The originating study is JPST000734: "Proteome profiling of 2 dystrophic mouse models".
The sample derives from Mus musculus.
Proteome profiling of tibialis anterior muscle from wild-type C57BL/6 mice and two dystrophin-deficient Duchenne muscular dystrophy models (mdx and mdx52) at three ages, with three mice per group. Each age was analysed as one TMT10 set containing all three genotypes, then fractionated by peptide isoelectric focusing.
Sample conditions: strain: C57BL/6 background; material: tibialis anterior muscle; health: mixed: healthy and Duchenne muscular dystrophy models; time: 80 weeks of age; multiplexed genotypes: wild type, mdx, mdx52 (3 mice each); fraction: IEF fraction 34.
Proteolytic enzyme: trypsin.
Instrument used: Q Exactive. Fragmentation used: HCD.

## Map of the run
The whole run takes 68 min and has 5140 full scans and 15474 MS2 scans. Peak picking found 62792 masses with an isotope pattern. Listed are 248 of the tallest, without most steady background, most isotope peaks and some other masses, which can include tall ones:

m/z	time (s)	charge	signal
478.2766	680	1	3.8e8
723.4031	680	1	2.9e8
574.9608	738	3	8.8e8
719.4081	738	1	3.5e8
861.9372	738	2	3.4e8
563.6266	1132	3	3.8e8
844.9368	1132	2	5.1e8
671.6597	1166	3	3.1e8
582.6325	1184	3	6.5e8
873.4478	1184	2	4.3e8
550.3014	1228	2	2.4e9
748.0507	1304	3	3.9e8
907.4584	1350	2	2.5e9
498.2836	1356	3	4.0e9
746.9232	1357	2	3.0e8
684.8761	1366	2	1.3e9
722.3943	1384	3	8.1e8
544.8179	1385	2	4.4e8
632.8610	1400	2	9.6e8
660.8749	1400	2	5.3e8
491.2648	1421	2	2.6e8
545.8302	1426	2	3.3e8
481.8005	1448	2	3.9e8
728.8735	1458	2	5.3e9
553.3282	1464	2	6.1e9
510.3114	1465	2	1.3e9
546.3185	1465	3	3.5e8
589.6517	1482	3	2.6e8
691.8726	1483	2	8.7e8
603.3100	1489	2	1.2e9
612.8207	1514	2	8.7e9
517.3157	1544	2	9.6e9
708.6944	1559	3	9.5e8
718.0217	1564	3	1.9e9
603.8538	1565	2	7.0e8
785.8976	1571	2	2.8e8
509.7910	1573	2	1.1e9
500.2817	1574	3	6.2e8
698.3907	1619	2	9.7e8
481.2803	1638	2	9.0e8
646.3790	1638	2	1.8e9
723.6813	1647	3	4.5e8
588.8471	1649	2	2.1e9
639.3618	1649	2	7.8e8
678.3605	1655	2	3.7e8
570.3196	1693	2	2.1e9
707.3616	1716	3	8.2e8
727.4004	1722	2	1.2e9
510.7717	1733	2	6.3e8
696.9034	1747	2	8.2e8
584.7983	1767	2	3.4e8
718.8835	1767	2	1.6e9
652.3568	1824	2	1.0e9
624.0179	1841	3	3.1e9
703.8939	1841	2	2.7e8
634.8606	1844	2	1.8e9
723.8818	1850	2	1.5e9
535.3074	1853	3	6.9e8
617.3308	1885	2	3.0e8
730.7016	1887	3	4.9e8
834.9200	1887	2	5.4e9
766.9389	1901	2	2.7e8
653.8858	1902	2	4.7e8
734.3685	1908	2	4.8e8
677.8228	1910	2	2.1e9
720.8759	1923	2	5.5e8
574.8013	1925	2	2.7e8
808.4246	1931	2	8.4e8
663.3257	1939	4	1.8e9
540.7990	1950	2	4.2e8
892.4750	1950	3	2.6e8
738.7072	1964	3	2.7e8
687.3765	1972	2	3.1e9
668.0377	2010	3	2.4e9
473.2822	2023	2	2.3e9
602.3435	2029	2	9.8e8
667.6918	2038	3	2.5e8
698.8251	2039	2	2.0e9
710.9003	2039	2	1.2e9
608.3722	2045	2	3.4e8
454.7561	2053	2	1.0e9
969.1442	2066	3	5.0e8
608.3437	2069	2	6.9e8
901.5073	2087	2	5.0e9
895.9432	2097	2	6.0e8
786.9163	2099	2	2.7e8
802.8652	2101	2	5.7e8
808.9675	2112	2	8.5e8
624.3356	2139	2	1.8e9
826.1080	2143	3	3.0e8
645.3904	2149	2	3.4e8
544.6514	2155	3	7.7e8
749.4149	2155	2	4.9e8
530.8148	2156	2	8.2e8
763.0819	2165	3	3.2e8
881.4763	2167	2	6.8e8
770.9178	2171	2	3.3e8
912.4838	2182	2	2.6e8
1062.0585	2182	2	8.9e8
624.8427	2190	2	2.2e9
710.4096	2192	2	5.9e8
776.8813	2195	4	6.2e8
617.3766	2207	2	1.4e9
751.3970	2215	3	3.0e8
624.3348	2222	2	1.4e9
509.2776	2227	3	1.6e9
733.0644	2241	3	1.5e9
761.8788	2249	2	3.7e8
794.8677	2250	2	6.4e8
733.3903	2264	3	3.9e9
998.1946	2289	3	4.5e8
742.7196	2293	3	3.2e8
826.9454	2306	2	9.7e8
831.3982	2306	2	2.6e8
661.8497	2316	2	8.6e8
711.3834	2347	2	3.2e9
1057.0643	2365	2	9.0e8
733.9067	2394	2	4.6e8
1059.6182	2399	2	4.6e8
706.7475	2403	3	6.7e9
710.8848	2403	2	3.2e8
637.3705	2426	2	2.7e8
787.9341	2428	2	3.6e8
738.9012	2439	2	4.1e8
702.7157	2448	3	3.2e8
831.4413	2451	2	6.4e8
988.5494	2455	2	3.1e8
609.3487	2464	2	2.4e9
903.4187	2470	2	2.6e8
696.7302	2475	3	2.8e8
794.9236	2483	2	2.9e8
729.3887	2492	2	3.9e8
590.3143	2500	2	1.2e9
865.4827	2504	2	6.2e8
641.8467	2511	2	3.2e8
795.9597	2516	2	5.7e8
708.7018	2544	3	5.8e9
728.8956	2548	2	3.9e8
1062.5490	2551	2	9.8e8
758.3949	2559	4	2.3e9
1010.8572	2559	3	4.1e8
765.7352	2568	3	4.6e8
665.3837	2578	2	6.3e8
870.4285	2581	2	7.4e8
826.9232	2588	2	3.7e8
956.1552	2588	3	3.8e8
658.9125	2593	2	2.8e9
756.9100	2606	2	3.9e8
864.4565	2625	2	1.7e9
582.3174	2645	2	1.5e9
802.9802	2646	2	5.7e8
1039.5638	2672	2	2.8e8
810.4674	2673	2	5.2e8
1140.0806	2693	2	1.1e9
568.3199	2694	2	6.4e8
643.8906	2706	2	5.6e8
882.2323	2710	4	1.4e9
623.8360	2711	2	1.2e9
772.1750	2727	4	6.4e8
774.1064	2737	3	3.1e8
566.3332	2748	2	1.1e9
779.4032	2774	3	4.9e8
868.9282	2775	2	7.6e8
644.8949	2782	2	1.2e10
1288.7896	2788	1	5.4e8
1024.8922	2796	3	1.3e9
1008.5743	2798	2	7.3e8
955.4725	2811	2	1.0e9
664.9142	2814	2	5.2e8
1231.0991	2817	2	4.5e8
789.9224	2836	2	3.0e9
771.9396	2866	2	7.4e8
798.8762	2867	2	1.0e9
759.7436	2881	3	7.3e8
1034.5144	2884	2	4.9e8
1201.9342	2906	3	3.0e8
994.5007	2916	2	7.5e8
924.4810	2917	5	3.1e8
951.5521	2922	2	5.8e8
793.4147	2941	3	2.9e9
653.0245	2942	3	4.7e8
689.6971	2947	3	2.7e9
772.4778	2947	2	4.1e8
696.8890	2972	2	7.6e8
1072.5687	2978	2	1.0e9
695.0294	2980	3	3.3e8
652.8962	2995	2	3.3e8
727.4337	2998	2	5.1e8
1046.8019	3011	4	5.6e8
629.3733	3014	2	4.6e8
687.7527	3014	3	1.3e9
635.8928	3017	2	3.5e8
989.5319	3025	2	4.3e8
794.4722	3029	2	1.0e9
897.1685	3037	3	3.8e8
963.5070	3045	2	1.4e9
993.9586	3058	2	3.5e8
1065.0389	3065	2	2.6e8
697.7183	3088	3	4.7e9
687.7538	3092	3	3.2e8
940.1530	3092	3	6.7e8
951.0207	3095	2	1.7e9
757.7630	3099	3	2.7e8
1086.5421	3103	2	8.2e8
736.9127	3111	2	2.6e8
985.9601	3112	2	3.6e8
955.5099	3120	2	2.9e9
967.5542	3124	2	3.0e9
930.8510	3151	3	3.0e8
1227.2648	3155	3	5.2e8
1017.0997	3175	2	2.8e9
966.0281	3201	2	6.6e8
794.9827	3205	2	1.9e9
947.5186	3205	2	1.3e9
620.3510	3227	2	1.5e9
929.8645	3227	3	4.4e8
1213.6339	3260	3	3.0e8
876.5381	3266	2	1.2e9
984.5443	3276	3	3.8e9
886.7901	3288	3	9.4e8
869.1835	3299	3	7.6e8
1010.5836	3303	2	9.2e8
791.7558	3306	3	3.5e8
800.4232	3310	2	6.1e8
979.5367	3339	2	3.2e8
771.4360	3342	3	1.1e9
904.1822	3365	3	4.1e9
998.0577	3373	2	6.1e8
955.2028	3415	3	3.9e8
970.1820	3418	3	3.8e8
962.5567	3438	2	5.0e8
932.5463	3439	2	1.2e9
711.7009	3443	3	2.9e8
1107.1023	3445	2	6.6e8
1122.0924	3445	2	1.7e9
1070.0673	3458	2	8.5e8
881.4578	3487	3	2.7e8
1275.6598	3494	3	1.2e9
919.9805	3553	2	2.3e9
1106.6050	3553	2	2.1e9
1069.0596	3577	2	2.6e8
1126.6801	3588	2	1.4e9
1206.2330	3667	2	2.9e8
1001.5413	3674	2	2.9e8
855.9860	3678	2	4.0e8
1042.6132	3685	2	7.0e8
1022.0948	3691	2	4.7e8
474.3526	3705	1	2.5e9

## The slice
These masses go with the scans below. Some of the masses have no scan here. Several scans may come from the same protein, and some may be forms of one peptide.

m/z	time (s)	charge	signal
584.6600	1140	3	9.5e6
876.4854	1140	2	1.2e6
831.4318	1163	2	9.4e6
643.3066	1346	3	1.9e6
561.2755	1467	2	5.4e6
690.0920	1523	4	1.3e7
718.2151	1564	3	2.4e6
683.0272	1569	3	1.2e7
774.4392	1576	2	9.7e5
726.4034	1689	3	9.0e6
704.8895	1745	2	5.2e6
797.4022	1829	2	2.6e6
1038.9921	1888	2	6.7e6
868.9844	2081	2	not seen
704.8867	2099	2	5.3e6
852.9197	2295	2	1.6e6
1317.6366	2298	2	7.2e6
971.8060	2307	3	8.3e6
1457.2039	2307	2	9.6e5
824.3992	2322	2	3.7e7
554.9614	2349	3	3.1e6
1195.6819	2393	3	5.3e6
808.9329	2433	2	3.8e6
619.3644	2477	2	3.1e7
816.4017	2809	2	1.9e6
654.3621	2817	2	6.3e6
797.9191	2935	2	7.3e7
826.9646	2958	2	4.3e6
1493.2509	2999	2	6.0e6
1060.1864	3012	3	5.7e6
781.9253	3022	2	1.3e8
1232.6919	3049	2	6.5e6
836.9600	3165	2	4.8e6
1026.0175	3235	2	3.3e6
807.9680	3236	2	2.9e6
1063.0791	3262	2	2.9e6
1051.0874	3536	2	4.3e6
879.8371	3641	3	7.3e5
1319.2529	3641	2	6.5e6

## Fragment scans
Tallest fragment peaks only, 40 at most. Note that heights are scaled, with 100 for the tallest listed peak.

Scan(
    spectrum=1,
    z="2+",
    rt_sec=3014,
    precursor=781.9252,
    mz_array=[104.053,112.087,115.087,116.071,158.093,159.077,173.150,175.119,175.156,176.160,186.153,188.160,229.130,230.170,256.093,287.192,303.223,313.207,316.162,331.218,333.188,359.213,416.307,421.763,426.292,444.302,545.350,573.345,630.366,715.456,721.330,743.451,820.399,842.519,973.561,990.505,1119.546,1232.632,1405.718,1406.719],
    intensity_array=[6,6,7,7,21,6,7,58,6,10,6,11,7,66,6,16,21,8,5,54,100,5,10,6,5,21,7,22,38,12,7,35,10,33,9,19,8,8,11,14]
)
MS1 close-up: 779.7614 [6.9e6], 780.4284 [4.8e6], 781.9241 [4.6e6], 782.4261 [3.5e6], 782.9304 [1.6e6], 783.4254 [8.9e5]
Interpretation: [TMT6plex]-TIEGIVMAADSAR [0.99]
From: Sarcalumenin (Srl, Q7TQ48)
Identified fragments: 104.053 (imm(M)); 112.087 (imm(R-NH3)); 158.093 (y1-NH3); 159.077 (internal SA); 175.119 (y1); 229.130 (y2-NH3); 230.170 (whole tag); 303.223 (a1); 316.162 (y3-NH3); 331.218 (b1); 333.188 (y3); 416.307 (a2); 426.292 (b2-H2O); 444.302 (b2); 545.350 (a3); 573.345 (b3); 630.366 (b4); 715.456 (a5); 721.330 (y7); 743.451 (b5); 820.399 (y8); 842.519 (b6); 973.561 (b7); 990.505 (y10); 1119.546 (y11); 1232.632 (y12)

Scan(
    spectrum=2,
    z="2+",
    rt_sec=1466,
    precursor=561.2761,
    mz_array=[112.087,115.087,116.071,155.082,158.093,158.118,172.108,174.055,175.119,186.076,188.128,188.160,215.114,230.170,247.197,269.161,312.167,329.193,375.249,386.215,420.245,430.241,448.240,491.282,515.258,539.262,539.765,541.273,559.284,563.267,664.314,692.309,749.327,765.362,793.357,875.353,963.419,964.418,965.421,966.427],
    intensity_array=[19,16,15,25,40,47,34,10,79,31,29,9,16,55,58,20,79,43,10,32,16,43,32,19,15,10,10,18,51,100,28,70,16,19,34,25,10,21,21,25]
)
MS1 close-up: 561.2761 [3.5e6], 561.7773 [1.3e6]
Interpretation: [TMT6plex]-W[Dioxidation]DETPGR [0.90]
From: Splicing factor 3B subunit 1 (Sf3b1, Q99NB9)
Identified fragments: 112.087 (imm(R-NH3)); 155.082 (internal PG); 158.093 (y1-NH3); 175.119 (y1); 215.114 (y2-NH3); 230.170 (whole tag); 312.167 (y3-NH3); 329.193 (y3); 420.245 (a1); 430.241 (y4); 448.240 (b1); 541.273 (y5-H2O); 559.284 (y5); 563.267 (b2); 664.314 (a3); 692.309 (b3); 765.362 (a4); 793.357 (b4)

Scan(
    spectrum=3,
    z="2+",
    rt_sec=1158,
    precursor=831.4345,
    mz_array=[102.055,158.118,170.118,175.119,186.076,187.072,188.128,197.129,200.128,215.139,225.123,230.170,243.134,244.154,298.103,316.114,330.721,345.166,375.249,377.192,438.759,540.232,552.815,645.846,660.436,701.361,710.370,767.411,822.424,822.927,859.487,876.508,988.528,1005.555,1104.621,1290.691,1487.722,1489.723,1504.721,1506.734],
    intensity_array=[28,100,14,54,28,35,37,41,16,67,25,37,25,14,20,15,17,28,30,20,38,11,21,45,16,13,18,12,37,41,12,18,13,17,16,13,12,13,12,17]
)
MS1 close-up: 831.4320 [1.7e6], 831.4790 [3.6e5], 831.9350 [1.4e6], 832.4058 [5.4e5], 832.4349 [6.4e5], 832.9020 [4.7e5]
Interpretation: ELEGEVESEQK[TMT6plex]R [0.99]
From: Myosin-2 (Myh2, G3UW82)
Identified fragments: 102.055 (a1); 175.119 (y1); 187.072 (internal EG); 215.139 (a2); 225.123 (b2-H2O); 230.170 (whole tag); 243.134 (b2); 298.103 (internal EGE-H2O); 316.114 (internal EGE); 540.232 (b5-H2O); 552.815 (y7++); 645.846 (y9++); 660.436 (y3); 701.361 (y10-H2O++); 710.370 (y10++); 822.424 (precursor-H2O++); 822.927 (precursor-H2O++ 13C); 859.487 (y5-NH3); 876.508 (y5); 988.528 (y6-NH3); 1005.555 (y6); 1104.621 (y7); 1290.691 (y9)

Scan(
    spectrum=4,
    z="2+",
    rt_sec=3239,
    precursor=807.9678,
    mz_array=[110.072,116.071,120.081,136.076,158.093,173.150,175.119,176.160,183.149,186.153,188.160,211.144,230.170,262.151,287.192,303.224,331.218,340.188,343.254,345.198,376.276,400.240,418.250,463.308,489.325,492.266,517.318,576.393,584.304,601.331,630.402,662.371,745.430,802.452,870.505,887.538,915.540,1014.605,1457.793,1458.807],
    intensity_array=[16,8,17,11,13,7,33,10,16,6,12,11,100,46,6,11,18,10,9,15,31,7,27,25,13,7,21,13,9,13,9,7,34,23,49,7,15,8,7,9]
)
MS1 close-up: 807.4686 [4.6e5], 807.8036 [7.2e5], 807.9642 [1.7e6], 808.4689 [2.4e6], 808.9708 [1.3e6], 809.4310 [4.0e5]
Interpretation: [TMT6plex]-TSVLDGIVPIESR [0.99]
From: Protein ELYS (Ahctf1, Q8CJF7)
Identified fragments: 158.093 (y1-NH3); 175.119 (y1); 183.149 (internal PI-CO); 211.144 (internal PI); 230.170 (whole tag); 262.151 (y2); 303.224 (a1); 331.218 (b1); 340.188 (internal PIE); 400.240 (b2-H2O); 418.250 (b2); 489.325 (a3); 517.318 (b3); 584.304 (y5-NH3); 601.331 (y5); 630.402 (b4); 745.430 (b5); 802.452 (b6); 870.505 (y8); 887.538 (a7); 915.540 (b7); 1014.605 (b8)

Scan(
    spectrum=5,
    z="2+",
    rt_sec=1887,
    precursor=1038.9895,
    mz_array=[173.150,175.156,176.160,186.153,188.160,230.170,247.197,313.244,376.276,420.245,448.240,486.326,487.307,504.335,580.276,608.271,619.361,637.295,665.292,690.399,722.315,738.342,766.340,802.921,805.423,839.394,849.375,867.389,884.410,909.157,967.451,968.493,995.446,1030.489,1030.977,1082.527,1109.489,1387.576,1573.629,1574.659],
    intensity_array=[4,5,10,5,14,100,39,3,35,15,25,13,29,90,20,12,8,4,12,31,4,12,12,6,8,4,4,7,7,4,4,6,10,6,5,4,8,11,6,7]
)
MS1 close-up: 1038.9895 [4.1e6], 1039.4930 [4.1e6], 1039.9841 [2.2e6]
Interpretation: [TMT6plex]-W[Dioxidation]C[Carbamidomethyl]GTTQNYDADQK[TMT6plex] [0.90]
From: Fibronectin (Fn1, P11276)
Identified fragments: 230.170 (whole tag); 376.276 (y1); 420.245 (a1); 448.240 (b1); 486.326 (y2-H2O); 487.307 (y2-NH3); 504.335 (y2); 580.276 (a2); 608.271 (b2); 619.361 (y3); 637.295 (a3); 665.292 (b3); 690.399 (y4); 738.342 (a4); 766.340 (b4); 805.423 (y5); 839.394 (a5); 849.375 (b5-H2O); 867.389 (b5); 967.451 (a6); 968.493 (y6); 995.446 (b6); 1082.527 (y7); 1109.489 (b7); 1387.576 (b9)

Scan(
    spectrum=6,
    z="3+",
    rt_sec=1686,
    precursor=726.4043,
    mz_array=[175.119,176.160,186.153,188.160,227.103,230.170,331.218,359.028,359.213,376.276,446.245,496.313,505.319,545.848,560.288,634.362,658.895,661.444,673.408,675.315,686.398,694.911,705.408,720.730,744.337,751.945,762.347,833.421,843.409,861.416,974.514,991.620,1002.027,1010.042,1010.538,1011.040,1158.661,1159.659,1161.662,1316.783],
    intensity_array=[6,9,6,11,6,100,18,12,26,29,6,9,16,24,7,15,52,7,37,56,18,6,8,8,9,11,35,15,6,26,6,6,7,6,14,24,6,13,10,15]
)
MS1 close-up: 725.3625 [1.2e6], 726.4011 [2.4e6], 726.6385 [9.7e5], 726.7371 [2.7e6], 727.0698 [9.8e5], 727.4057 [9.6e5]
Interpretation: [TMT6plex]-ESNDSVPEVK[TMT6plex]EEK[TMT6plex] [0.99]
From: Hydroxysteroid dehydrogenase-like protein 2 (Hsdl2, Q2TPA8)
Identified fragments: 227.103 (internal PE); 230.170 (whole tag); 331.218 (a1); 359.213 (b1); 376.276 (y1); 446.245 (b2); 496.313 (y4++); 505.319 (y2); 545.848 (y5++); 560.288 (b3); 634.362 (y3); 658.895 (y7++); 675.315 (b4); 720.730 (precursor-NH3+++); 744.337 (b5-H2O); 751.945 (y9++); 762.347 (b5); 833.421 (a6); 843.409 (b6-H2O); 861.416 (b6); 991.620 (y4); 1316.783 (y7)

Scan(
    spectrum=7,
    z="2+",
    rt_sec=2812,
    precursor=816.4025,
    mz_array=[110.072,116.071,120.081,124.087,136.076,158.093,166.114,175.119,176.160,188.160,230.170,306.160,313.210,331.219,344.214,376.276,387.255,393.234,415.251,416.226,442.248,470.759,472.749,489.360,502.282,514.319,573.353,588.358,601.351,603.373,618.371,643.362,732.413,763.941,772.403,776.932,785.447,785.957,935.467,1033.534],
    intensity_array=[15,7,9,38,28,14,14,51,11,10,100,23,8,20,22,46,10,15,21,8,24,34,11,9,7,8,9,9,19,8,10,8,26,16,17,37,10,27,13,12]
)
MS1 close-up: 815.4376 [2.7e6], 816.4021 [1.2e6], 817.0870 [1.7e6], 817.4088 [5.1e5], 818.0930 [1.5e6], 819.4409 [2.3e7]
Interpretation: [TMT6plex]-NAVEEYVYEMR [0.99]
From: Heat shock 70 kDa protein 4 (Hspa4, Q61316)
Identified fragments: 136.076 (imm(Y)); 158.093 (y1-NH3); 175.119 (y1); 230.170 (whole tag); 306.160 (y2); 344.214 (b1); 387.255 (a2); 415.251 (b2); 514.319 (b3); 643.362 (b4); 772.403 (b5); 935.467 (b6)

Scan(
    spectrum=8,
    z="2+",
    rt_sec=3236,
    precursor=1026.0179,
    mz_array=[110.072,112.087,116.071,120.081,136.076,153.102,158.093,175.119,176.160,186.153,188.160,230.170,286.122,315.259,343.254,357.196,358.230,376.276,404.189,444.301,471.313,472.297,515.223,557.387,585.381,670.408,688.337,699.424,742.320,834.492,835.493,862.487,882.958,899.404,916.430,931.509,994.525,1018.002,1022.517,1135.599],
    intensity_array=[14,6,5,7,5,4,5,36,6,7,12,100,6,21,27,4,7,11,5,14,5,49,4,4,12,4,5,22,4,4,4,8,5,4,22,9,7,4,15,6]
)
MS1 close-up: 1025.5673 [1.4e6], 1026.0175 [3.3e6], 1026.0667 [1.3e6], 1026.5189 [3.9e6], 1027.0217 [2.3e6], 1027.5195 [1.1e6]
Interpretation: [TMT6plex]-LELNYC[Carbamidomethyl]IPMGVQGGDR [0.99]
From: Sorting and assembly machinery component 50 homolog (Samm50, Q8BGH2)
Identified fragments: 112.087 (imm(R-NH3)); 136.076 (imm(Y)); 158.093 (y1-NH3); 175.119 (y1); 230.170 (whole tag); 286.122 (internal PMG); 315.259 (a1); 343.254 (b1); 404.189 (y4); 444.301 (a2); 472.297 (b2); 515.223 (y5-NH3); 557.387 (a3); 585.381 (b3); 688.337 (y7); 699.424 (b4); 834.492 (a5); 862.487 (b5); 899.404 (y9-NH3); 916.430 (y9); 994.525 (a6); 1022.517 (b6); 1135.599 (b7)

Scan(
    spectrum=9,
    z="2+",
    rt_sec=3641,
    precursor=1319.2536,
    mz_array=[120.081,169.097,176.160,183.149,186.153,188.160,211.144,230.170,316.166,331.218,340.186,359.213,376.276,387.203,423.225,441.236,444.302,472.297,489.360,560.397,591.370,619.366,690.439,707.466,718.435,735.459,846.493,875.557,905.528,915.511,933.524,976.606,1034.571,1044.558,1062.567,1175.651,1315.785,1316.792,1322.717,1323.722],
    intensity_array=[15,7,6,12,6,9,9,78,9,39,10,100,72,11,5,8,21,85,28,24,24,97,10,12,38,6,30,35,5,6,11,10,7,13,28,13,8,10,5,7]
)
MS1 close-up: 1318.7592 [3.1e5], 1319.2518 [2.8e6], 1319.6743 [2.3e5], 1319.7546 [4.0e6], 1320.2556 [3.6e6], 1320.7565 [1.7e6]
Interpretation: [TMT6plex]-ELFVQSEIFPLETPAFAIK[TMT6plex] [0.99]
From: GMP synthase [glutamine-hydrolyzing] (Gmps, Q3THK7)
Identified fragments: 120.081 (imm(F)); 169.097 (internal PA); 183.149 (internal PL-CO); 211.144 (internal PL); 230.170 (whole tag); 316.166 (internal PAF); 331.218 (a1); 340.186 (internal PLE); 359.213 (b1); 376.276 (y1); 387.203 (internal PAFA); 441.236 (internal PLET); 444.302 (a2); 472.297 (b2); 489.360 (y2); 560.397 (y3); 591.370 (a3); 619.366 (b3); 690.439 (y4-NH3); 707.466 (y4); 718.435 (b4); 846.493 (b5); 875.557 (y6); 905.528 (a6); 915.511 (b6-H2O); 933.524 (b6); 976.606 (y7); 1034.571 (a7); 1044.558 (b7-H2O); 1062.567 (b7); 1175.651 (b8); 1315.785 (y10); 1316.792 (y10 13C); 1322.717 (b9); 1323.722 (b9 13C)

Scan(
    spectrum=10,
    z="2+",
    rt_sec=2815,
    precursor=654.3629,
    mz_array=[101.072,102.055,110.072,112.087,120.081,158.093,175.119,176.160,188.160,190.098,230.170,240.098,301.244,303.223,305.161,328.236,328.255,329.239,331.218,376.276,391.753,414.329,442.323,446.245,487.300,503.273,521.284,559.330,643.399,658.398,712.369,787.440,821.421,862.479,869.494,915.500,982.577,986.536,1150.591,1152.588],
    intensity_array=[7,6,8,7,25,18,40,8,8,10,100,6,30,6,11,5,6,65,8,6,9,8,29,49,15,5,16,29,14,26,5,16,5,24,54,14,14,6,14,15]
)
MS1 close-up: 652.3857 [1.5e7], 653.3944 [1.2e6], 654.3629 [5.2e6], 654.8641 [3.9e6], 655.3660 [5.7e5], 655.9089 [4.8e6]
Interpretation: [TMT6plex]-TDLVEQAFR [0.99]
From: Protein-L-isoaspartate O-methyltransferase domain-containing protein 2 (Pcmtd2, Q8BHD8)
Identified fragments: 101.072 (imm(Q)); 102.055 (imm(E)); 112.087 (imm(R-NH3)); 120.081 (imm(F)); 158.093 (y1-NH3); 175.119 (y1); 230.170 (whole tag); 303.223 (a1); 305.161 (y2-NH3); 331.218 (b1); 446.245 (b2); 503.273 (y4-H2O); 521.284 (y4); 559.330 (b3); 658.398 (b4); 787.440 (b5); 862.479 (y7); 915.500 (b6); 986.536 (b7)

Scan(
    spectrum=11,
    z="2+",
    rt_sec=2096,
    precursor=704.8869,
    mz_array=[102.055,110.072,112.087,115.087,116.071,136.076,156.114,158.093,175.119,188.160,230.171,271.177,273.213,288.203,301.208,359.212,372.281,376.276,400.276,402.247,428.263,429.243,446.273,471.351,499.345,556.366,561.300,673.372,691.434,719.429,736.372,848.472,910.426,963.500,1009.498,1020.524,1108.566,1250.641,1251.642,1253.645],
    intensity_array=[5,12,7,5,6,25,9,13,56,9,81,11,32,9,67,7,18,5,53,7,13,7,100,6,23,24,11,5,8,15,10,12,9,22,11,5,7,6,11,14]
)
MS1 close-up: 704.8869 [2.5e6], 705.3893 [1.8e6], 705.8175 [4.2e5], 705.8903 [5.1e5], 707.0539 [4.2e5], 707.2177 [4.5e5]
Interpretation: [TMT6plex]-AVVGYEDGTIR [0.99]
From: Angio-associated migratory cell protein (Aamp, J3QN89)
Identified fragments: 102.055 (imm(E)); 112.087 (imm(R-NH3)); 136.076 (imm(Y)); 158.093 (y1-NH3); 175.119 (y1); 230.171 (whole tag); 271.177 (y2-NH3); 273.213 (a1); 288.203 (y2); 301.208 (b1); 372.281 (a2); 400.276 (b2); 428.263 (y4-H2O); 429.243 (y4-NH3); 446.273 (y4); 471.351 (a3); 499.345 (b3); 556.366 (b4); 561.300 (y5); 691.434 (a5); 719.429 (b5); 848.472 (b6); 910.426 (y8); 963.500 (b7); 1009.498 (y9); 1020.524 (b8); 1108.566 (y10)

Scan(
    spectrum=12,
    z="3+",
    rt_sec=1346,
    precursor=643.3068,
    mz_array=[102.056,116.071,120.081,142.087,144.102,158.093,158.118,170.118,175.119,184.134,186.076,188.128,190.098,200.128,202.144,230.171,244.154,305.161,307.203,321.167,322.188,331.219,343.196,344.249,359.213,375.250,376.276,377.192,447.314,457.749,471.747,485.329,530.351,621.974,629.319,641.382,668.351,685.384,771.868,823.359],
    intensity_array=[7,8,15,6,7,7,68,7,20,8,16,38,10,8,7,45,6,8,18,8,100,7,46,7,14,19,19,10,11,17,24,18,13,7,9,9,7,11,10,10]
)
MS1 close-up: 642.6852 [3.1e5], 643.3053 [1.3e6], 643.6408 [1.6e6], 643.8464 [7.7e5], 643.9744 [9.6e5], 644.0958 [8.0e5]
Interpretation: [TMT6plex]-RPSDQEVSESM[Oxidation]DFR [0.90]
From: Proto-oncogene c-Rel (Rel, P15307)
Identified fragments: 102.056 (imm(E)); 120.081 (imm(F)); 158.093 (y1-NH3); 175.119 (y1); 230.171 (whole tag); 305.161 (y2-NH3); 322.188 (y2); 343.196 (b4++); 471.747 (b6++); 621.974 (precursor-CH4SO+++); 629.319 (b9++); 668.351 (b4-NH3); 685.384 (b4); 823.359 (y7-CH4SO)

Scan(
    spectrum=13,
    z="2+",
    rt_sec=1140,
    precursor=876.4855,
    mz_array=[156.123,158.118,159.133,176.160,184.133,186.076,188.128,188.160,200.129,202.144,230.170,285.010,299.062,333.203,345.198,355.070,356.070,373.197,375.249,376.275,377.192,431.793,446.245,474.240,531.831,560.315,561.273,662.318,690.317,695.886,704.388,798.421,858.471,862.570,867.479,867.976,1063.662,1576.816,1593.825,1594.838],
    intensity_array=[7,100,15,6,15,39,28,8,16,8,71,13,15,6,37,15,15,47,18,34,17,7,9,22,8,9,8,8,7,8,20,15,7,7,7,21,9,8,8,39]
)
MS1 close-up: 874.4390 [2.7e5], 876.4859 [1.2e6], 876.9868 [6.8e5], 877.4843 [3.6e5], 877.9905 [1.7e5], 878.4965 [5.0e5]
Interpretation: [TMT6plex]-DESEAEK[TMT6plex]EK[TMT6plex] [0.99]
From: Protein RCC2 (Rcc2, Q8BK67)
Identified fragments: 230.170 (whole tag); 345.198 (b1); 376.275 (y1); 446.245 (a2); 474.240 (b2); 531.831 (y5++); 561.273 (b3); 662.318 (a4); 690.317 (b4); 695.886 (y8-NH3++); 704.388 (y8++); 862.570 (y3); 867.479 (precursor-H2O++); 867.976 (precursor-NH3++)

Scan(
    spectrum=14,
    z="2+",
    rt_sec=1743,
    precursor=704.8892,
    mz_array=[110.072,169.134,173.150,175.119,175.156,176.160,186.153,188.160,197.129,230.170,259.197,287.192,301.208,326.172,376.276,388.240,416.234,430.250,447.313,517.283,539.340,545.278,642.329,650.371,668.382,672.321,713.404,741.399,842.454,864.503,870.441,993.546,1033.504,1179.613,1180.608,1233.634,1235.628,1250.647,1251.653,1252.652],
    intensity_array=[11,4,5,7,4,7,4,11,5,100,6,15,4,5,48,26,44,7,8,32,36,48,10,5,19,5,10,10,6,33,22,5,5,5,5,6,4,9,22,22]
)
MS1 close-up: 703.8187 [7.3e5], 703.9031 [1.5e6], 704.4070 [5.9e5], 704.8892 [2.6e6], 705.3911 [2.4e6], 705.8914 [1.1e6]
Interpretation: [TMT6plex]-GEEPVEYK[TMT6plex] [0.99]
From: Integrin alpha-5 (Itga5, P11688)
Identified fragments: 169.134 (internal PV-CO); 197.129 (internal PV); 230.170 (whole tag); 259.197 (a1); 287.192 (b1); 326.172 (internal EPV); 376.276 (y1); 388.240 (a2); 416.234 (b2); 517.283 (a3); 539.340 (y2); 545.278 (b3); 642.329 (b4); 650.371 (y3-H2O); 668.382 (y3); 713.404 (a5); 741.399 (b5); 864.503 (y5); 870.441 (b6); 993.546 (y6); 1033.504 (b7)

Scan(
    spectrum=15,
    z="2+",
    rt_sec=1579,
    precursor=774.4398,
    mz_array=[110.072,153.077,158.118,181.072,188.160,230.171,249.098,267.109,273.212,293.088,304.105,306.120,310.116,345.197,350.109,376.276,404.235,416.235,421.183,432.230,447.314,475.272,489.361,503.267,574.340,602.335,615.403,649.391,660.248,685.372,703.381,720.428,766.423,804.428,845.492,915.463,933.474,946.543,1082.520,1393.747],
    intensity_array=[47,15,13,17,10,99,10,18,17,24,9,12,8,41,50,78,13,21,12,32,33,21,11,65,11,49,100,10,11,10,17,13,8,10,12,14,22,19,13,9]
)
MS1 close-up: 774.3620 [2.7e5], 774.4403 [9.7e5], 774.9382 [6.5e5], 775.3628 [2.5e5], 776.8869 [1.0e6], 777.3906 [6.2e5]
Interpretation: [TMT6plex]-N[Deamidated]SAVTTEPAAK[TMT6plex] [0.99]
From: Microtubule-associated protein (Map4, A0A0G2JFH2)
Identified fragments: 230.171 (whole tag); 345.197 (b1); 376.276 (y1); 404.235 (a2); 432.230 (b2); 447.314 (y2); 475.272 (a3); 503.267 (b3); 574.340 (a4); 602.335 (b4); 615.403 (y4); 685.372 (b5-H2O); 703.381 (b5); 804.428 (b6); 845.492 (y6); 915.463 (b7-H2O); 933.474 (b7); 946.543 (y7)

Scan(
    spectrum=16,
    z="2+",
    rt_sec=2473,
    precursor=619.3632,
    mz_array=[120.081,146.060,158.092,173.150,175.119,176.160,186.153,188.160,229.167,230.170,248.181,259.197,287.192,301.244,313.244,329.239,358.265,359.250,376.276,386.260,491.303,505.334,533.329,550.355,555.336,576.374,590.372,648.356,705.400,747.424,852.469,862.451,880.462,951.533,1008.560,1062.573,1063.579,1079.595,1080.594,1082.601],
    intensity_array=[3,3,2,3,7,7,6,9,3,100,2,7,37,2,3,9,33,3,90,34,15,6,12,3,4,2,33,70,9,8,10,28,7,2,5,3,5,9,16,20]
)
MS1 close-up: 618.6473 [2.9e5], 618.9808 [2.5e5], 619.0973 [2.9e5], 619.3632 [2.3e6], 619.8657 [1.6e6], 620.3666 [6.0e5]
Interpretation: [TMT6plex]-GVFDVDK[TMT6plex] [0.99]
From: Succinyl-CoA:3-ketoacid coenzyme A transferase 1, mitochondrial (Oxct1, Q9D0K2)
Identified fragments: 120.081 (imm(F)); 230.170 (whole tag); 259.197 (a1); 287.192 (b1); 358.265 (a2); 359.250 (y1-NH3); 376.276 (y1); 386.260 (b2); 491.303 (y2); 505.334 (a3); 533.329 (b3); 590.372 (y3); 648.356 (b4); 705.400 (y4); 747.424 (b5); 852.469 (y5); 862.451 (b6); 951.533 (y6)

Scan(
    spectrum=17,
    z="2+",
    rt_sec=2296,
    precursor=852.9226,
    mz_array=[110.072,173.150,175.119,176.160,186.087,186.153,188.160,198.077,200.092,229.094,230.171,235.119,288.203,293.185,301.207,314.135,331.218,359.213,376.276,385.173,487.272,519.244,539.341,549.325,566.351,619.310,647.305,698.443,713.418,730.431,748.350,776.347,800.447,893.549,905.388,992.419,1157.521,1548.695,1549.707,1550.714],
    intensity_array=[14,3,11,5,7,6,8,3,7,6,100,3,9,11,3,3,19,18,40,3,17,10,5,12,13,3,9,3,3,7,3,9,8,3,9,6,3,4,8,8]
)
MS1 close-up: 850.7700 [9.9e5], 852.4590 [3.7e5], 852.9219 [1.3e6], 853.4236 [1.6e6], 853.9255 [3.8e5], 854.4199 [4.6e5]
Interpretation: [TMT6plex]-EC[Carbamidomethyl]QEESFW[Trp->Kynurenin]K[TMT6plex] [0.90]
From: OCIA domain-containing protein 2 (Ociad2, Q9D8W7)
Identified fragments: 230.171 (whole tag); 331.218 (a1); 359.213 (b1); 376.276 (y1); 519.244 (b2); 549.325 (y2-NH3); 566.351 (y2); 619.310 (a3); 647.305 (b3); 713.418 (y3); 748.350 (a4); 776.347 (b4); 800.447 (y4); 905.388 (b5); 992.419 (b6)

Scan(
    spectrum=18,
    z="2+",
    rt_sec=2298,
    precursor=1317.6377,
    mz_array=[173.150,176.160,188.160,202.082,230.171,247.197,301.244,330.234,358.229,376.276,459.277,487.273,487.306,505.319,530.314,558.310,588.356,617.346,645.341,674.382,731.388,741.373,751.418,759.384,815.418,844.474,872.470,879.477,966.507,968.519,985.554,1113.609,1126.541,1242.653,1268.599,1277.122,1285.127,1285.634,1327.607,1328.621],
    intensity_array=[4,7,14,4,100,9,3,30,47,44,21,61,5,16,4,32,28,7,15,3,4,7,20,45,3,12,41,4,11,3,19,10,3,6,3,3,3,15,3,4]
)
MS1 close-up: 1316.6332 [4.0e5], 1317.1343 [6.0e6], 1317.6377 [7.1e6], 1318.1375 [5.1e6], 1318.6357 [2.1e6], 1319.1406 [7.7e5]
Interpretation: [TMT6plex]-QEASNLLQESNC[Carbamidomethyl]SQYM[Oxidation]EK[TMT6plex] picked at isotope +1 [0.99]
From: Cullin-2 (Cul2, Q9D4H8)
Identified fragments: 202.082 (internal SN); 230.171 (whole tag); 330.234 (a1); 358.229 (b1); 376.276 (y1); 459.277 (a2); 487.273 (b2); 487.306 (y2-H2O); 505.319 (y2); 530.314 (a3); 558.310 (b3); 588.356 (y3-CH4SO); 617.346 (a4); 645.341 (b4); 731.388 (a5); 741.373 (b5-H2O); 751.418 (y4-CH4SO); 759.384 (b5); 815.418 (y4); 844.474 (a6); 872.470 (b6); 879.477 (y5-CH4SO); 966.507 (y6-CH4SO); 968.519 (b7-NH3); 985.554 (b7); 1113.609 (b8); 1126.541 (y7-CH4SO); 1242.653 (b9)

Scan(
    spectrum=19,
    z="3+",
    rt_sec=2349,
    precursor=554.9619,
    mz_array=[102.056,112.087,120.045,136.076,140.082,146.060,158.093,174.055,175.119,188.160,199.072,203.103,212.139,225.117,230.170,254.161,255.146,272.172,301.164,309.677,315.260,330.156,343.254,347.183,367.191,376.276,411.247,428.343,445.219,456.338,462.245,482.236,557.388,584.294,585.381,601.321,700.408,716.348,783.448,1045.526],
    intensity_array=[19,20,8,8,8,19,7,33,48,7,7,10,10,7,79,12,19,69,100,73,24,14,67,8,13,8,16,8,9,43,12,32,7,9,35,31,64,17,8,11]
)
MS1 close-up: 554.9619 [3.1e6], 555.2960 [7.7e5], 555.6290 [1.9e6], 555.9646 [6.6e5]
Interpretation: [TMT6plex]-LIEDTEDW[Trp->Kynurenin]RPR [0.90]
From: PDZ and LIM domain protein 5 (Pdlim5, Q8CI51)
Identified fragments: 102.056 (imm(E)); 112.087 (imm(R-NH3)); 158.093 (y1-NH3); 175.119 (y1); 230.170 (whole tag); 254.161 (y2-H2O); 255.146 (y2-NH3); 272.172 (y2); 301.164 (y4-NH3++); 309.677 (y4++); 315.260 (a1); 343.254 (b1); 347.183 (internal W[Trp->Kynurenin]R); 367.191 (y5++); 411.247 (y3-NH3); 428.343 (a2); 456.338 (b2); 482.236 (y7++); 557.388 (a3); 585.381 (b3); 601.321 (y4-NH3); 700.408 (b4); 716.348 (y5-NH3); 783.448 (b5-H2O); 1045.526 (b7)

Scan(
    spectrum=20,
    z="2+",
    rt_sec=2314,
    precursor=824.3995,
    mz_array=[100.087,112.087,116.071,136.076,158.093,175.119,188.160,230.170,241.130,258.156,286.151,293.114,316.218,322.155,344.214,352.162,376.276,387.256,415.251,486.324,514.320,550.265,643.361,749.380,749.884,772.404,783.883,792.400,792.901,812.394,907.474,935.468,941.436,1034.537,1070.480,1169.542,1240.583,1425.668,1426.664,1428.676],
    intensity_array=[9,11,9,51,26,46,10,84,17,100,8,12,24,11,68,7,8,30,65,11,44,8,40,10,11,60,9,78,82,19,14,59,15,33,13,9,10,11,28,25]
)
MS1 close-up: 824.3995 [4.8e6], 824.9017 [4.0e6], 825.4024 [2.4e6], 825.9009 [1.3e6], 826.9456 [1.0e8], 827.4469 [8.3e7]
Relative to scan 7, the neutral mass is about 15.99 Da heavier. Shared peaks include scan 7's b1, b2, b3, b4, b5, b6 and y1. Moved by the same mass: scan 7's y2 to 322.155.
Interpretation: [TMT6plex]-NAVEEYVYEM[Oxidation]R [0.99]
From: Heat shock 70 kDa protein 4 (Hspa4, Q61316)
Identified fragments: 112.087 (imm(R-NH3)); 136.076 (imm(Y)); 158.093 (y1-NH3); 175.119 (y1); 230.170 (whole tag); 258.156 (y2-CH4SO); 293.114 (internal EY); 316.218 (a1); 322.155 (y2); 344.214 (b1); 387.256 (a2); 415.251 (b2); 486.324 (a3); 514.320 (b3); 550.265 (y4-CH4SO); 643.361 (b4); 772.404 (b5); 792.400 (precursor-CH4SO++); 792.901 (precursor-CH4SO++ 13C); 812.394 (y6-CH4SO); 907.474 (a6); 935.468 (b6); 941.436 (y7-CH4SO); 1034.537 (b7); 1070.480 (y8-CH4SO); 1169.542 (y9-CH4SO); 1240.583 (y10-CH4SO)

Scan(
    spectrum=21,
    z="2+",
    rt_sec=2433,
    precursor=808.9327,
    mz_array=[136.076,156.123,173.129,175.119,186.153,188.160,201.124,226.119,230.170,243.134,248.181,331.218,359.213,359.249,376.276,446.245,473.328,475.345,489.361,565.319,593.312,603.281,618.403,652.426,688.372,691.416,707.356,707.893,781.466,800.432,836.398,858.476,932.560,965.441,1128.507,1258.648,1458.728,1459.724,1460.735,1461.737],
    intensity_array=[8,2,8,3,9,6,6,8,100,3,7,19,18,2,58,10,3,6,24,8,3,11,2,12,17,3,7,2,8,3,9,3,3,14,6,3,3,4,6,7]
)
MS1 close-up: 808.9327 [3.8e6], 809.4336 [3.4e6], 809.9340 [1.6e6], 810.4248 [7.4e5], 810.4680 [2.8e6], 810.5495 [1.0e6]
Interpretation: [TMT6plex]-ESFNEEYLK[TMT6plex] [0.99]
From: Acid sphingomyelinase-like phosphodiesterase 3b (Smpdl3b, P58242)
Identified fragments: 136.076 (imm(Y)); 230.170 (whole tag); 331.218 (a1); 359.213 (b1); 359.249 (y1-NH3); 376.276 (y1); 446.245 (b2); 489.361 (y2); 565.319 (a3); 593.312 (b3); 652.426 (y3); 707.356 (b4); 781.466 (y4); 836.398 (b5); 965.441 (b6); 1128.507 (b7); 1258.648 (y8)

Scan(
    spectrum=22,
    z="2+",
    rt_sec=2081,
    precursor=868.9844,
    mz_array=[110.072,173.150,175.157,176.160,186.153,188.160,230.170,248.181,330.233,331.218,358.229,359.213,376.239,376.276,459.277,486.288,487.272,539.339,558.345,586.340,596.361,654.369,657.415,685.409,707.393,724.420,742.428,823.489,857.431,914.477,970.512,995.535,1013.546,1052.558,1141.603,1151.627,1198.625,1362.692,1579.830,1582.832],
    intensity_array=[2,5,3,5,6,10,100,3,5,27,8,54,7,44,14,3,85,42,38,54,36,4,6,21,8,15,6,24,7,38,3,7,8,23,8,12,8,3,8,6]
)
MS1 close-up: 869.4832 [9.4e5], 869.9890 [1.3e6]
Interpretation: [TMT6plex]-EQVVGGDVQGYK[TMT6plex] [0.99]
From: Xin actin-binding repeat-containing protein 1 (Xirp1, O70373)
Identified fragments: 230.170 (whole tag); 331.218 (a1); 359.213 (b1); 376.276 (y1); 459.277 (a2); 487.272 (b2); 539.339 (y2); 558.345 (a3); 586.340 (b3); 596.361 (y3); 657.415 (a4); 685.409 (b4); 707.393 (y4-NH3); 724.420 (y4); 742.428 (b5); 823.489 (y5); 914.477 (b7); 995.535 (y7); 1013.546 (b8); 1052.558 (y8); 1141.603 (b9); 1151.627 (y9); 1198.625 (b10)

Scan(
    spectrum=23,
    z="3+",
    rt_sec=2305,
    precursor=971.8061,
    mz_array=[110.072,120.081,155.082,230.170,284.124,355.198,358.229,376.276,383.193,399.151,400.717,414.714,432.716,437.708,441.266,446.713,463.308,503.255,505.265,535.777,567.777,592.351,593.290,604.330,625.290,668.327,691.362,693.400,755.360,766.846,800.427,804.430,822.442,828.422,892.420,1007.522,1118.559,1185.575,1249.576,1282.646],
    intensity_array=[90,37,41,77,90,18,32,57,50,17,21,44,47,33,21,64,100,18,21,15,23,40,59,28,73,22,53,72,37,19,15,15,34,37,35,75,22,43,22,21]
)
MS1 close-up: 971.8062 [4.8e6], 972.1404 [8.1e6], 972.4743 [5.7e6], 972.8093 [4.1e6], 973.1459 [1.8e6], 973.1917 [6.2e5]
Interpretation: [TMT6plex]-QM[Oxidation]YSHIEDPGEVFQGQETESK[TMT6plex] [0.99]
From: Isoform 3 of Titin (Ttn, A2ASS6-3)
Identified fragments: 110.072 (imm(H)); 120.081 (imm(F)); 155.082 (internal PG); 230.170 (whole tag); 284.124 (internal PGE); 358.229 (b1); 376.276 (y1); 383.193 (internal PGEV); 399.151 (internal EDPG); 437.708 (b5-H2O++); 441.266 (b2-CH4SO); 446.713 (b5++); 463.308 (y2); 503.255 (b6++); 505.265 (b2); 567.777 (b7++); 592.351 (y3); 604.330 (b3-CH4SO); 625.290 (b8++); 668.327 (b3); 691.362 (y10++); 693.400 (y4); 755.360 (b4); 766.846 (b11++); 804.430 (y5-H2O); 822.442 (y5); 828.422 (b5-CH4SO); 892.420 (b5); 1007.522 (y7); 1118.559 (y8-NH3); 1185.575 (b8-CH4SO); 1249.576 (b8); 1282.646 (y9)

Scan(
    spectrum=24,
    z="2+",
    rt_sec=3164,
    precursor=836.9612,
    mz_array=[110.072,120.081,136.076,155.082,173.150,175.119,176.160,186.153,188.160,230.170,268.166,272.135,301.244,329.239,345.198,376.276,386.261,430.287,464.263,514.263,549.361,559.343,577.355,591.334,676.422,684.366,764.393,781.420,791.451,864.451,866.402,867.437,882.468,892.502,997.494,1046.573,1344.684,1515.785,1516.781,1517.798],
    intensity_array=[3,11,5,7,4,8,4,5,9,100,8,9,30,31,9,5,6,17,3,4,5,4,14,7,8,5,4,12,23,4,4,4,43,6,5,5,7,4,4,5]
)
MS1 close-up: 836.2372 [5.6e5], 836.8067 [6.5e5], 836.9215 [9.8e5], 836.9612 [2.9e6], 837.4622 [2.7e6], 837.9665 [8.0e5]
Interpretation: [TMT6plex]-VTFVDTPGIIEN[Ammonia-loss]R [0.75]
From: Sarcalumenin (Srl, Q7TQ48), if the peptide is right
Identified fragments: 120.081 (imm(F)); 155.082 (internal PG); 175.119 (y1); 230.170 (whole tag); 268.166 (internal PGI); 272.135 (y2); 301.244 (a1); 329.239 (b1); 430.287 (b2); 514.263 (y4); 549.361 (a3); 559.343 (b3-H2O); 577.355 (b3); 676.422 (b4); 684.366 (y6); 764.393 (y7-NH3); 781.420 (y7); 791.451 (b5); 864.451 (y8-H2O); 882.468 (y8); 892.502 (b6); 997.494 (y9); 1046.573 (b8); 1344.684 (y12)

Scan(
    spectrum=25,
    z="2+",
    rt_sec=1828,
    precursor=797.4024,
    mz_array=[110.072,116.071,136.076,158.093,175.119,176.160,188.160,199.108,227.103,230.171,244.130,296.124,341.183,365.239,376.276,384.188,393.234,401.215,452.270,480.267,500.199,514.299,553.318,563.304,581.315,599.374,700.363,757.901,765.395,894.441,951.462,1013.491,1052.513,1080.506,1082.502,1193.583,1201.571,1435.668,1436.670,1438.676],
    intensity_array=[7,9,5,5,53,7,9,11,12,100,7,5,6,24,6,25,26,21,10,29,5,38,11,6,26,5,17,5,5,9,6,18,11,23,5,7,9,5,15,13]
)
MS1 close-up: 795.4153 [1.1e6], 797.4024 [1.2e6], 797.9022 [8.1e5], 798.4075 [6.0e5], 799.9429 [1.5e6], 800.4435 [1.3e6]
Interpretation: [TMT6plex]-YSTPSEGEIPER [0.99]
From: Isoform 3 of Titin (Ttn, A2ASS6-3)
Identified fragments: 136.076 (imm(Y)); 158.093 (y1-NH3); 175.119 (y1); 199.108 (internal TP); 227.103 (internal PE); 230.171 (whole tag); 365.239 (a1); 384.188 (y3-NH3); 393.234 (b1); 401.215 (y3); 452.270 (a2); 480.267 (b2); 500.199 (internal PSEGE); 514.299 (y4); 553.318 (a3); 563.304 (b3-H2O); 581.315 (b3); 700.363 (y6); 765.395 (b5); 894.441 (b6); 951.462 (b7); 1013.491 (y9); 1052.513 (a8); 1080.506 (b8); 1193.583 (b9); 1201.571 (y11)

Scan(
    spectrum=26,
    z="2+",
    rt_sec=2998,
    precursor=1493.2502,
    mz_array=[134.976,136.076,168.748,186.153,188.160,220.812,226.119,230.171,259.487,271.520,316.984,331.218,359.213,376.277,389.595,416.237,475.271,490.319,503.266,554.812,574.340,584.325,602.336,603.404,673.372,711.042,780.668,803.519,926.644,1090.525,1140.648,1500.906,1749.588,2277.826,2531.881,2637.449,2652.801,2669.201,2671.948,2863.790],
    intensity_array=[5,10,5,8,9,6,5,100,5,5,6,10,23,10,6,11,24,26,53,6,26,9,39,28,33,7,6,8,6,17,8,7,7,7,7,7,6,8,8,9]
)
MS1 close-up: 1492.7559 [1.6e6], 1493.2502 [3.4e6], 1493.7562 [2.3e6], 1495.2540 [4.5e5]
Interpretation: [TMT6plex]-EGSVASTNDYVSQNYSYSSILNK[TMT6plex] picked at isotope +1 [0.98]
From: Ubiquitin carboxyl-terminal hydrolase 47 (Usp47, Q8BY87)
Identified fragments: 136.076 (imm(Y)); 230.171 (whole tag); 331.218 (a1); 359.213 (b1); 376.277 (y1); 416.237 (b2); 475.271 (a3); 490.319 (y2); 503.266 (b3); 574.340 (a4); 584.325 (b4-H2O); 602.336 (b4); 603.404 (y3); 673.372 (b5); 803.519 (y5); 1090.525 (b9); 1140.648 (y8)

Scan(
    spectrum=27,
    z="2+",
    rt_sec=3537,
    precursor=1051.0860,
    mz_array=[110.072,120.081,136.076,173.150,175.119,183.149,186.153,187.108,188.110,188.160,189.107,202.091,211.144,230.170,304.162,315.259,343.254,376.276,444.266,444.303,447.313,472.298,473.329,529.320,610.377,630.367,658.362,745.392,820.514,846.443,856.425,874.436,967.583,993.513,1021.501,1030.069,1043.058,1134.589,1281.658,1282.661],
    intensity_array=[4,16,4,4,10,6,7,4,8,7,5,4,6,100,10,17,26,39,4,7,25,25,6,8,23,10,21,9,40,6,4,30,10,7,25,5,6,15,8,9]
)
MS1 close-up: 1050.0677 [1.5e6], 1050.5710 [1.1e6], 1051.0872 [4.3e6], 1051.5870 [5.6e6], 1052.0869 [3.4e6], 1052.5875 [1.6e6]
Interpretation: [TMT6plex]-LEGESEFLFPLYAK[TMT6plex] [0.99]
From: Gamma-sarcoglycan (Sgcg, P82348)
Identified fragments: 120.081 (imm(F)); 136.076 (imm(Y)); 183.149 (internal PL-CO); 211.144 (internal PL); 230.170 (whole tag); 315.259 (a1); 343.254 (b1); 376.276 (y1); 444.303 (a2); 447.313 (y2); 472.298 (b2); 529.320 (b3); 610.377 (y3); 630.367 (a4); 658.362 (b4); 745.392 (b5); 820.514 (y5); 846.443 (a6); 856.425 (b6-H2O); 874.436 (b6); 967.583 (y6); 993.513 (a7); 1021.501 (b7); 1134.589 (b8); 1281.658 (b9); 1282.661 (b9 13C)

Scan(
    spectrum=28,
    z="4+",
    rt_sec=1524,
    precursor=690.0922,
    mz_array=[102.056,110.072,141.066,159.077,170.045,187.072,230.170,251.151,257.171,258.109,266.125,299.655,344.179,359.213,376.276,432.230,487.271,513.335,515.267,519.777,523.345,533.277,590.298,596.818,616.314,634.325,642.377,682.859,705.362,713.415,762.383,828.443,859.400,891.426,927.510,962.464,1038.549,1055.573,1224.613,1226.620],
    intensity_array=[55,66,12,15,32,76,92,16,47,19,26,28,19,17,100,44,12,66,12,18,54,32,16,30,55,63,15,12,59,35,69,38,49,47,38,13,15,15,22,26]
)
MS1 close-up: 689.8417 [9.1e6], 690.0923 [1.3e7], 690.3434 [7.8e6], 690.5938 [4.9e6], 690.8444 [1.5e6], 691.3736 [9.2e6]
Interpretation: [TMT6plex]-SDTTAGEAGESSELHQVDAEHK[TMT6plex] picked at isotope +1 [0.99]
From: EH domain-binding protein 1-like protein 1 (Ehbp1l1, Q99MS7)
Identified fragments: 102.056 (imm(E)); 110.072 (imm(H)); 159.077 (internal GE-CO); 187.072 (internal GE); 230.170 (whole tag); 251.151 (internal LH); 257.171 (y2++); 258.109 (internal AGE); 266.125 (internal HQ); 376.276 (y1); 432.230 (b2); 513.335 (y2); 515.267 (b3-H2O); 519.777 (y7-NH3++); 533.277 (b3); 596.818 (y8++); 616.314 (b4-H2O); 634.325 (b4); 642.377 (y3); 705.362 (b5); 713.415 (y4); 762.383 (b6); 828.443 (y5); 891.426 (b7); 927.510 (y6); 962.464 (b8); 1038.549 (y7-NH3); 1055.573 (y7)

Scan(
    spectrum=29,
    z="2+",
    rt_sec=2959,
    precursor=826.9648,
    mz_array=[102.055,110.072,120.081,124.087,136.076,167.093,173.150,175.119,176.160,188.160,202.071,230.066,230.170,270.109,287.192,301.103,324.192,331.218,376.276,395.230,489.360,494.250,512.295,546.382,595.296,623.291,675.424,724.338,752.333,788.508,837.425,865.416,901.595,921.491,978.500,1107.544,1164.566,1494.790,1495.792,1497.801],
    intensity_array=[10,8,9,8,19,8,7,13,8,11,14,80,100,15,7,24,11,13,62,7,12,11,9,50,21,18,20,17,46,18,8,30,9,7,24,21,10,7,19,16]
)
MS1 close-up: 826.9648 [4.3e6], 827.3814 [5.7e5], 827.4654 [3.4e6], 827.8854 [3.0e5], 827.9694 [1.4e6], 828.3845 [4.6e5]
Interpretation: [TMT6plex]-TM[Dioxidation]EEILEGLK[TMT6plex] [0.90]
From: Serine (or cysteine) peptidase inhibitor, clade A, member 3K (Serpina3k, A0A0R4J0I1)
Identified fragments: 102.055 (imm(E)); 230.170 (whole tag); 331.218 (b1); 376.276 (y1); 489.360 (y2); 494.250 (b2); 546.382 (y3); 595.296 (a3); 623.291 (b3); 675.424 (y4); 724.338 (a4); 752.333 (b4); 788.508 (y5); 837.425 (a5); 865.416 (b5); 901.595 (y6); 978.500 (b6); 1107.544 (b7); 1164.566 (b8)

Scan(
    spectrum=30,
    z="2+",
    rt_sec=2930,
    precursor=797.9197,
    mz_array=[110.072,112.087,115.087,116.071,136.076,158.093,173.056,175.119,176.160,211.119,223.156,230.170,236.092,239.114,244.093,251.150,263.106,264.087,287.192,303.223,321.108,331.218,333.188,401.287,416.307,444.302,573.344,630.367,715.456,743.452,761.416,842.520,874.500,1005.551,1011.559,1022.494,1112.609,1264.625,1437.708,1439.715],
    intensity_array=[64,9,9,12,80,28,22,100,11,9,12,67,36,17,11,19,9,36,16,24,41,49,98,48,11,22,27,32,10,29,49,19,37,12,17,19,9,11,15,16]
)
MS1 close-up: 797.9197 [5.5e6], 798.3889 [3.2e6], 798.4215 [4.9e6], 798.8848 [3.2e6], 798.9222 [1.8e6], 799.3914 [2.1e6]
Compared with scan 1, the neutral mass is about 31.99 Da heavier. Recurring here: scan 1's b1, b2, b3, b4, b5, b6, y1 and y3. Shifted by that mass: that scan's b7 to 1005.551, y10 to 1022.494, y12 to 1264.625.
Interpretation: [TMT6plex]-TIEGIVM[Dioxidation]AADSAR [0.90]
From: Sarcalumenin (Srl, Q7TQ48)
Identified fragments: 112.087 (imm(R-NH3)); 158.093 (y1-NH3); 175.119 (y1); 230.170 (whole tag); 263.106 (internal VM[Dioxidation]); 303.223 (a1); 331.218 (b1); 333.188 (y3); 416.307 (a2); 444.302 (b2); 573.344 (b3); 630.367 (b4); 715.456 (a5); 743.452 (b5); 842.520 (b6); 1005.551 (b7); 1022.494 (y10); 1264.625 (y12)

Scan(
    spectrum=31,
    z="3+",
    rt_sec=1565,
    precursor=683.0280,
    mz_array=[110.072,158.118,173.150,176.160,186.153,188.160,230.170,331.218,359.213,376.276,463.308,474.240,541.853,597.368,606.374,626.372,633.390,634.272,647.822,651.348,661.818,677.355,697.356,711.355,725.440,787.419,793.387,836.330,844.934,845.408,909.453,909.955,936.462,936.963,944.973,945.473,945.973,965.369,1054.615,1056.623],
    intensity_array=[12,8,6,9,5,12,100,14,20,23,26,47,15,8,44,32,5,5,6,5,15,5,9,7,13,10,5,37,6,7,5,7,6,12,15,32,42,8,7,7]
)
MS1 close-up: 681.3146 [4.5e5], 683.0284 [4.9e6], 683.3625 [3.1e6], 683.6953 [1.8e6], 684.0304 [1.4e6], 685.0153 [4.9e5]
Interpretation: [TMT6plex]-EDC[Carbamidomethyl]SDEK[TMT6plex]VYSK[TMT6plex] [0.99]
From: Protein-arginine deiminase type-2 (Padi2, Q08642)
Identified fragments: 230.170 (whole tag); 331.218 (a1); 359.213 (b1); 376.276 (y1); 463.308 (y2); 474.240 (b2); 541.853 (y5++); 597.368 (y6-H2O++); 606.374 (y6++); 626.372 (y3); 634.272 (b3); 661.818 (b7++); 677.355 (precursor-NH3+++); 711.355 (b8++); 725.440 (y4); 787.419 (y9++); 836.330 (b5); 844.934 (y10++); 965.369 (b6)

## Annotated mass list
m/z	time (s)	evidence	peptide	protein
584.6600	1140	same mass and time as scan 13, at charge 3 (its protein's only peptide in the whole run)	[TMT6plex]-DESEAEK[TMT6plex]EK[TMT6plex]	Rcc2 (rests on one peptide)
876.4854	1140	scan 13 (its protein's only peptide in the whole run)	[TMT6plex]-DESEAEK[TMT6plex]EK[TMT6plex]	Rcc2 (rests on one peptide)
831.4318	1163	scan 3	ELEGEVESEQK[TMT6plex]R	Myh2
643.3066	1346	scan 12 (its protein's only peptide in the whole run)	[TMT6plex]-RPSDQEVSESM[Oxidation]DFR	Rel (rests on one peptide)
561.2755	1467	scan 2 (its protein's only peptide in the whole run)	[TMT6plex]-W[Dioxidation]DETPGR	Sf3b1 (rests on one peptide)
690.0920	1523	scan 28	[TMT6plex]-SDTTAGEAGESSELHQVDAEHK[TMT6plex] picked at isotope +1	Ehbp1l1
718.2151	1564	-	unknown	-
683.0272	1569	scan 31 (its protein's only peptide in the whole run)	[TMT6plex]-EDC[Carbamidomethyl]SDEK[TMT6plex]VYSK[TMT6plex]	Padi2 (rests on one peptide)
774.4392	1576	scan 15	[TMT6plex]-N[Deamidated]SAVTTEPAAK[TMT6plex]	Map4
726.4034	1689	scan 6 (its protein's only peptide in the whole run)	[TMT6plex]-ESNDSVPEVK[TMT6plex]EEK[TMT6plex]	Hsdl2 (rests on one peptide)
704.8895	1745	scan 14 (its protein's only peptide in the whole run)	[TMT6plex]-GEEPVEYK[TMT6plex]	Itga5 (rests on one peptide)
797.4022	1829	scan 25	[TMT6plex]-YSTPSEGEIPER	Ttn
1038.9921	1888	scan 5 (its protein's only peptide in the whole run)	[TMT6plex]-W[Dioxidation]C[Carbamidomethyl]GTTQNYDADQK[TMT6plex]	Fn1 (rests on one peptide)
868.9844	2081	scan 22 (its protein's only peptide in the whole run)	[TMT6plex]-EQVVGGDVQGYK[TMT6plex]	Xirp1 (rests on one peptide)
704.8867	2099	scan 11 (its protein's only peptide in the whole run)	[TMT6plex]-AVVGYEDGTIR	Aamp (rests on one peptide)
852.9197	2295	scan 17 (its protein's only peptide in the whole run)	[TMT6plex]-EC[Carbamidomethyl]QEESFW[Trp->Kynurenin]K[TMT6plex]	Ociad2 (rests on one peptide)
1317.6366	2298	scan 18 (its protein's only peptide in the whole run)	[TMT6plex]-QEASNLLQESNC[Carbamidomethyl]SQYM[Oxidation]EK[TMT6plex] picked at isotope +1	Cul2 (rests on one peptide)
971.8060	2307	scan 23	[TMT6plex]-QM[Oxidation]YSHIEDPGEVFQGQETESK[TMT6plex]	Ttn
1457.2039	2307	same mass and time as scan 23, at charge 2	[TMT6plex]-QM[Oxidation]YSHIEDPGEVFQGQETESK[TMT6plex]	Ttn
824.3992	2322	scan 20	[TMT6plex]-NAVEEYVYEM[Oxidation]R	Hspa4
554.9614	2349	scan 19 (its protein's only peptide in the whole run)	[TMT6plex]-LIEDTEDW[Trp->Kynurenin]RPR	Pdlim5 (rests on one peptide)
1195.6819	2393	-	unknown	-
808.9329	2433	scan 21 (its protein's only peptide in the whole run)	[TMT6plex]-ESFNEEYLK[TMT6plex]	Smpdl3b (rests on one peptide)
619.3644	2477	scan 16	[TMT6plex]-GVFDVDK[TMT6plex]	Oxct1
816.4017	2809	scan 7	[TMT6plex]-NAVEEYVYEMR	Hspa4
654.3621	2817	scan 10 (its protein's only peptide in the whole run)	[TMT6plex]-TDLVEQAFR	Pcmtd2 (rests on one peptide)
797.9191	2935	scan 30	[TMT6plex]-TIEGIVM[Dioxidation]AADSAR	Srl
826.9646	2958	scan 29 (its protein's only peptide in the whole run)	[TMT6plex]-TM[Dioxidation]EEILEGLK[TMT6plex]	Serpina3k (rests on one peptide)
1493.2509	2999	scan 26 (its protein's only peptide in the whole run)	[TMT6plex]-EGSVASTNDYVSQNYSYSSILNK[TMT6plex] picked at isotope +1	Usp47 (rests on one peptide)
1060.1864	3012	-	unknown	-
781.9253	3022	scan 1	[TMT6plex]-TIEGIVMAADSAR	Srl
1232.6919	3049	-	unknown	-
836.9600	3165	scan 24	[TMT6plex]-VTFVDTPGIIEN[Ammonia-loss]R (uncertain)	Srl, if the peptide is right
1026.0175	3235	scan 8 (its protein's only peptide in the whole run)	[TMT6plex]-LELNYC[Carbamidomethyl]IPMGVQGGDR	Samm50 (rests on one peptide)
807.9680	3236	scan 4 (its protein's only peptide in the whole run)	[TMT6plex]-TSVLDGIVPIESR	Ahctf1 (rests on one peptide)
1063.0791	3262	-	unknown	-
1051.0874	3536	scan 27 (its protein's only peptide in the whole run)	[TMT6plex]-LEGESEFLFPLYAK[TMT6plex]	Sgcg (rests on one peptide)
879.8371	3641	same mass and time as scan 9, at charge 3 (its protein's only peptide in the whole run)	[TMT6plex]-ELFVQSEIFPLETPAFAIK[TMT6plex]	Gmps (rests on one peptide)
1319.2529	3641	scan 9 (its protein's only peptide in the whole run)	[TMT6plex]-ELFVQSEIFPLETPAFAIK[TMT6plex]	Gmps (rests on one peptide)

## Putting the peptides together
- Scans 23 and 25: 2 peptides of Isoform 3 of Titin (Ttn, A2ASS6-3). These scans cover residues 4570-4590 and 4921-4932 of its 5508 residues.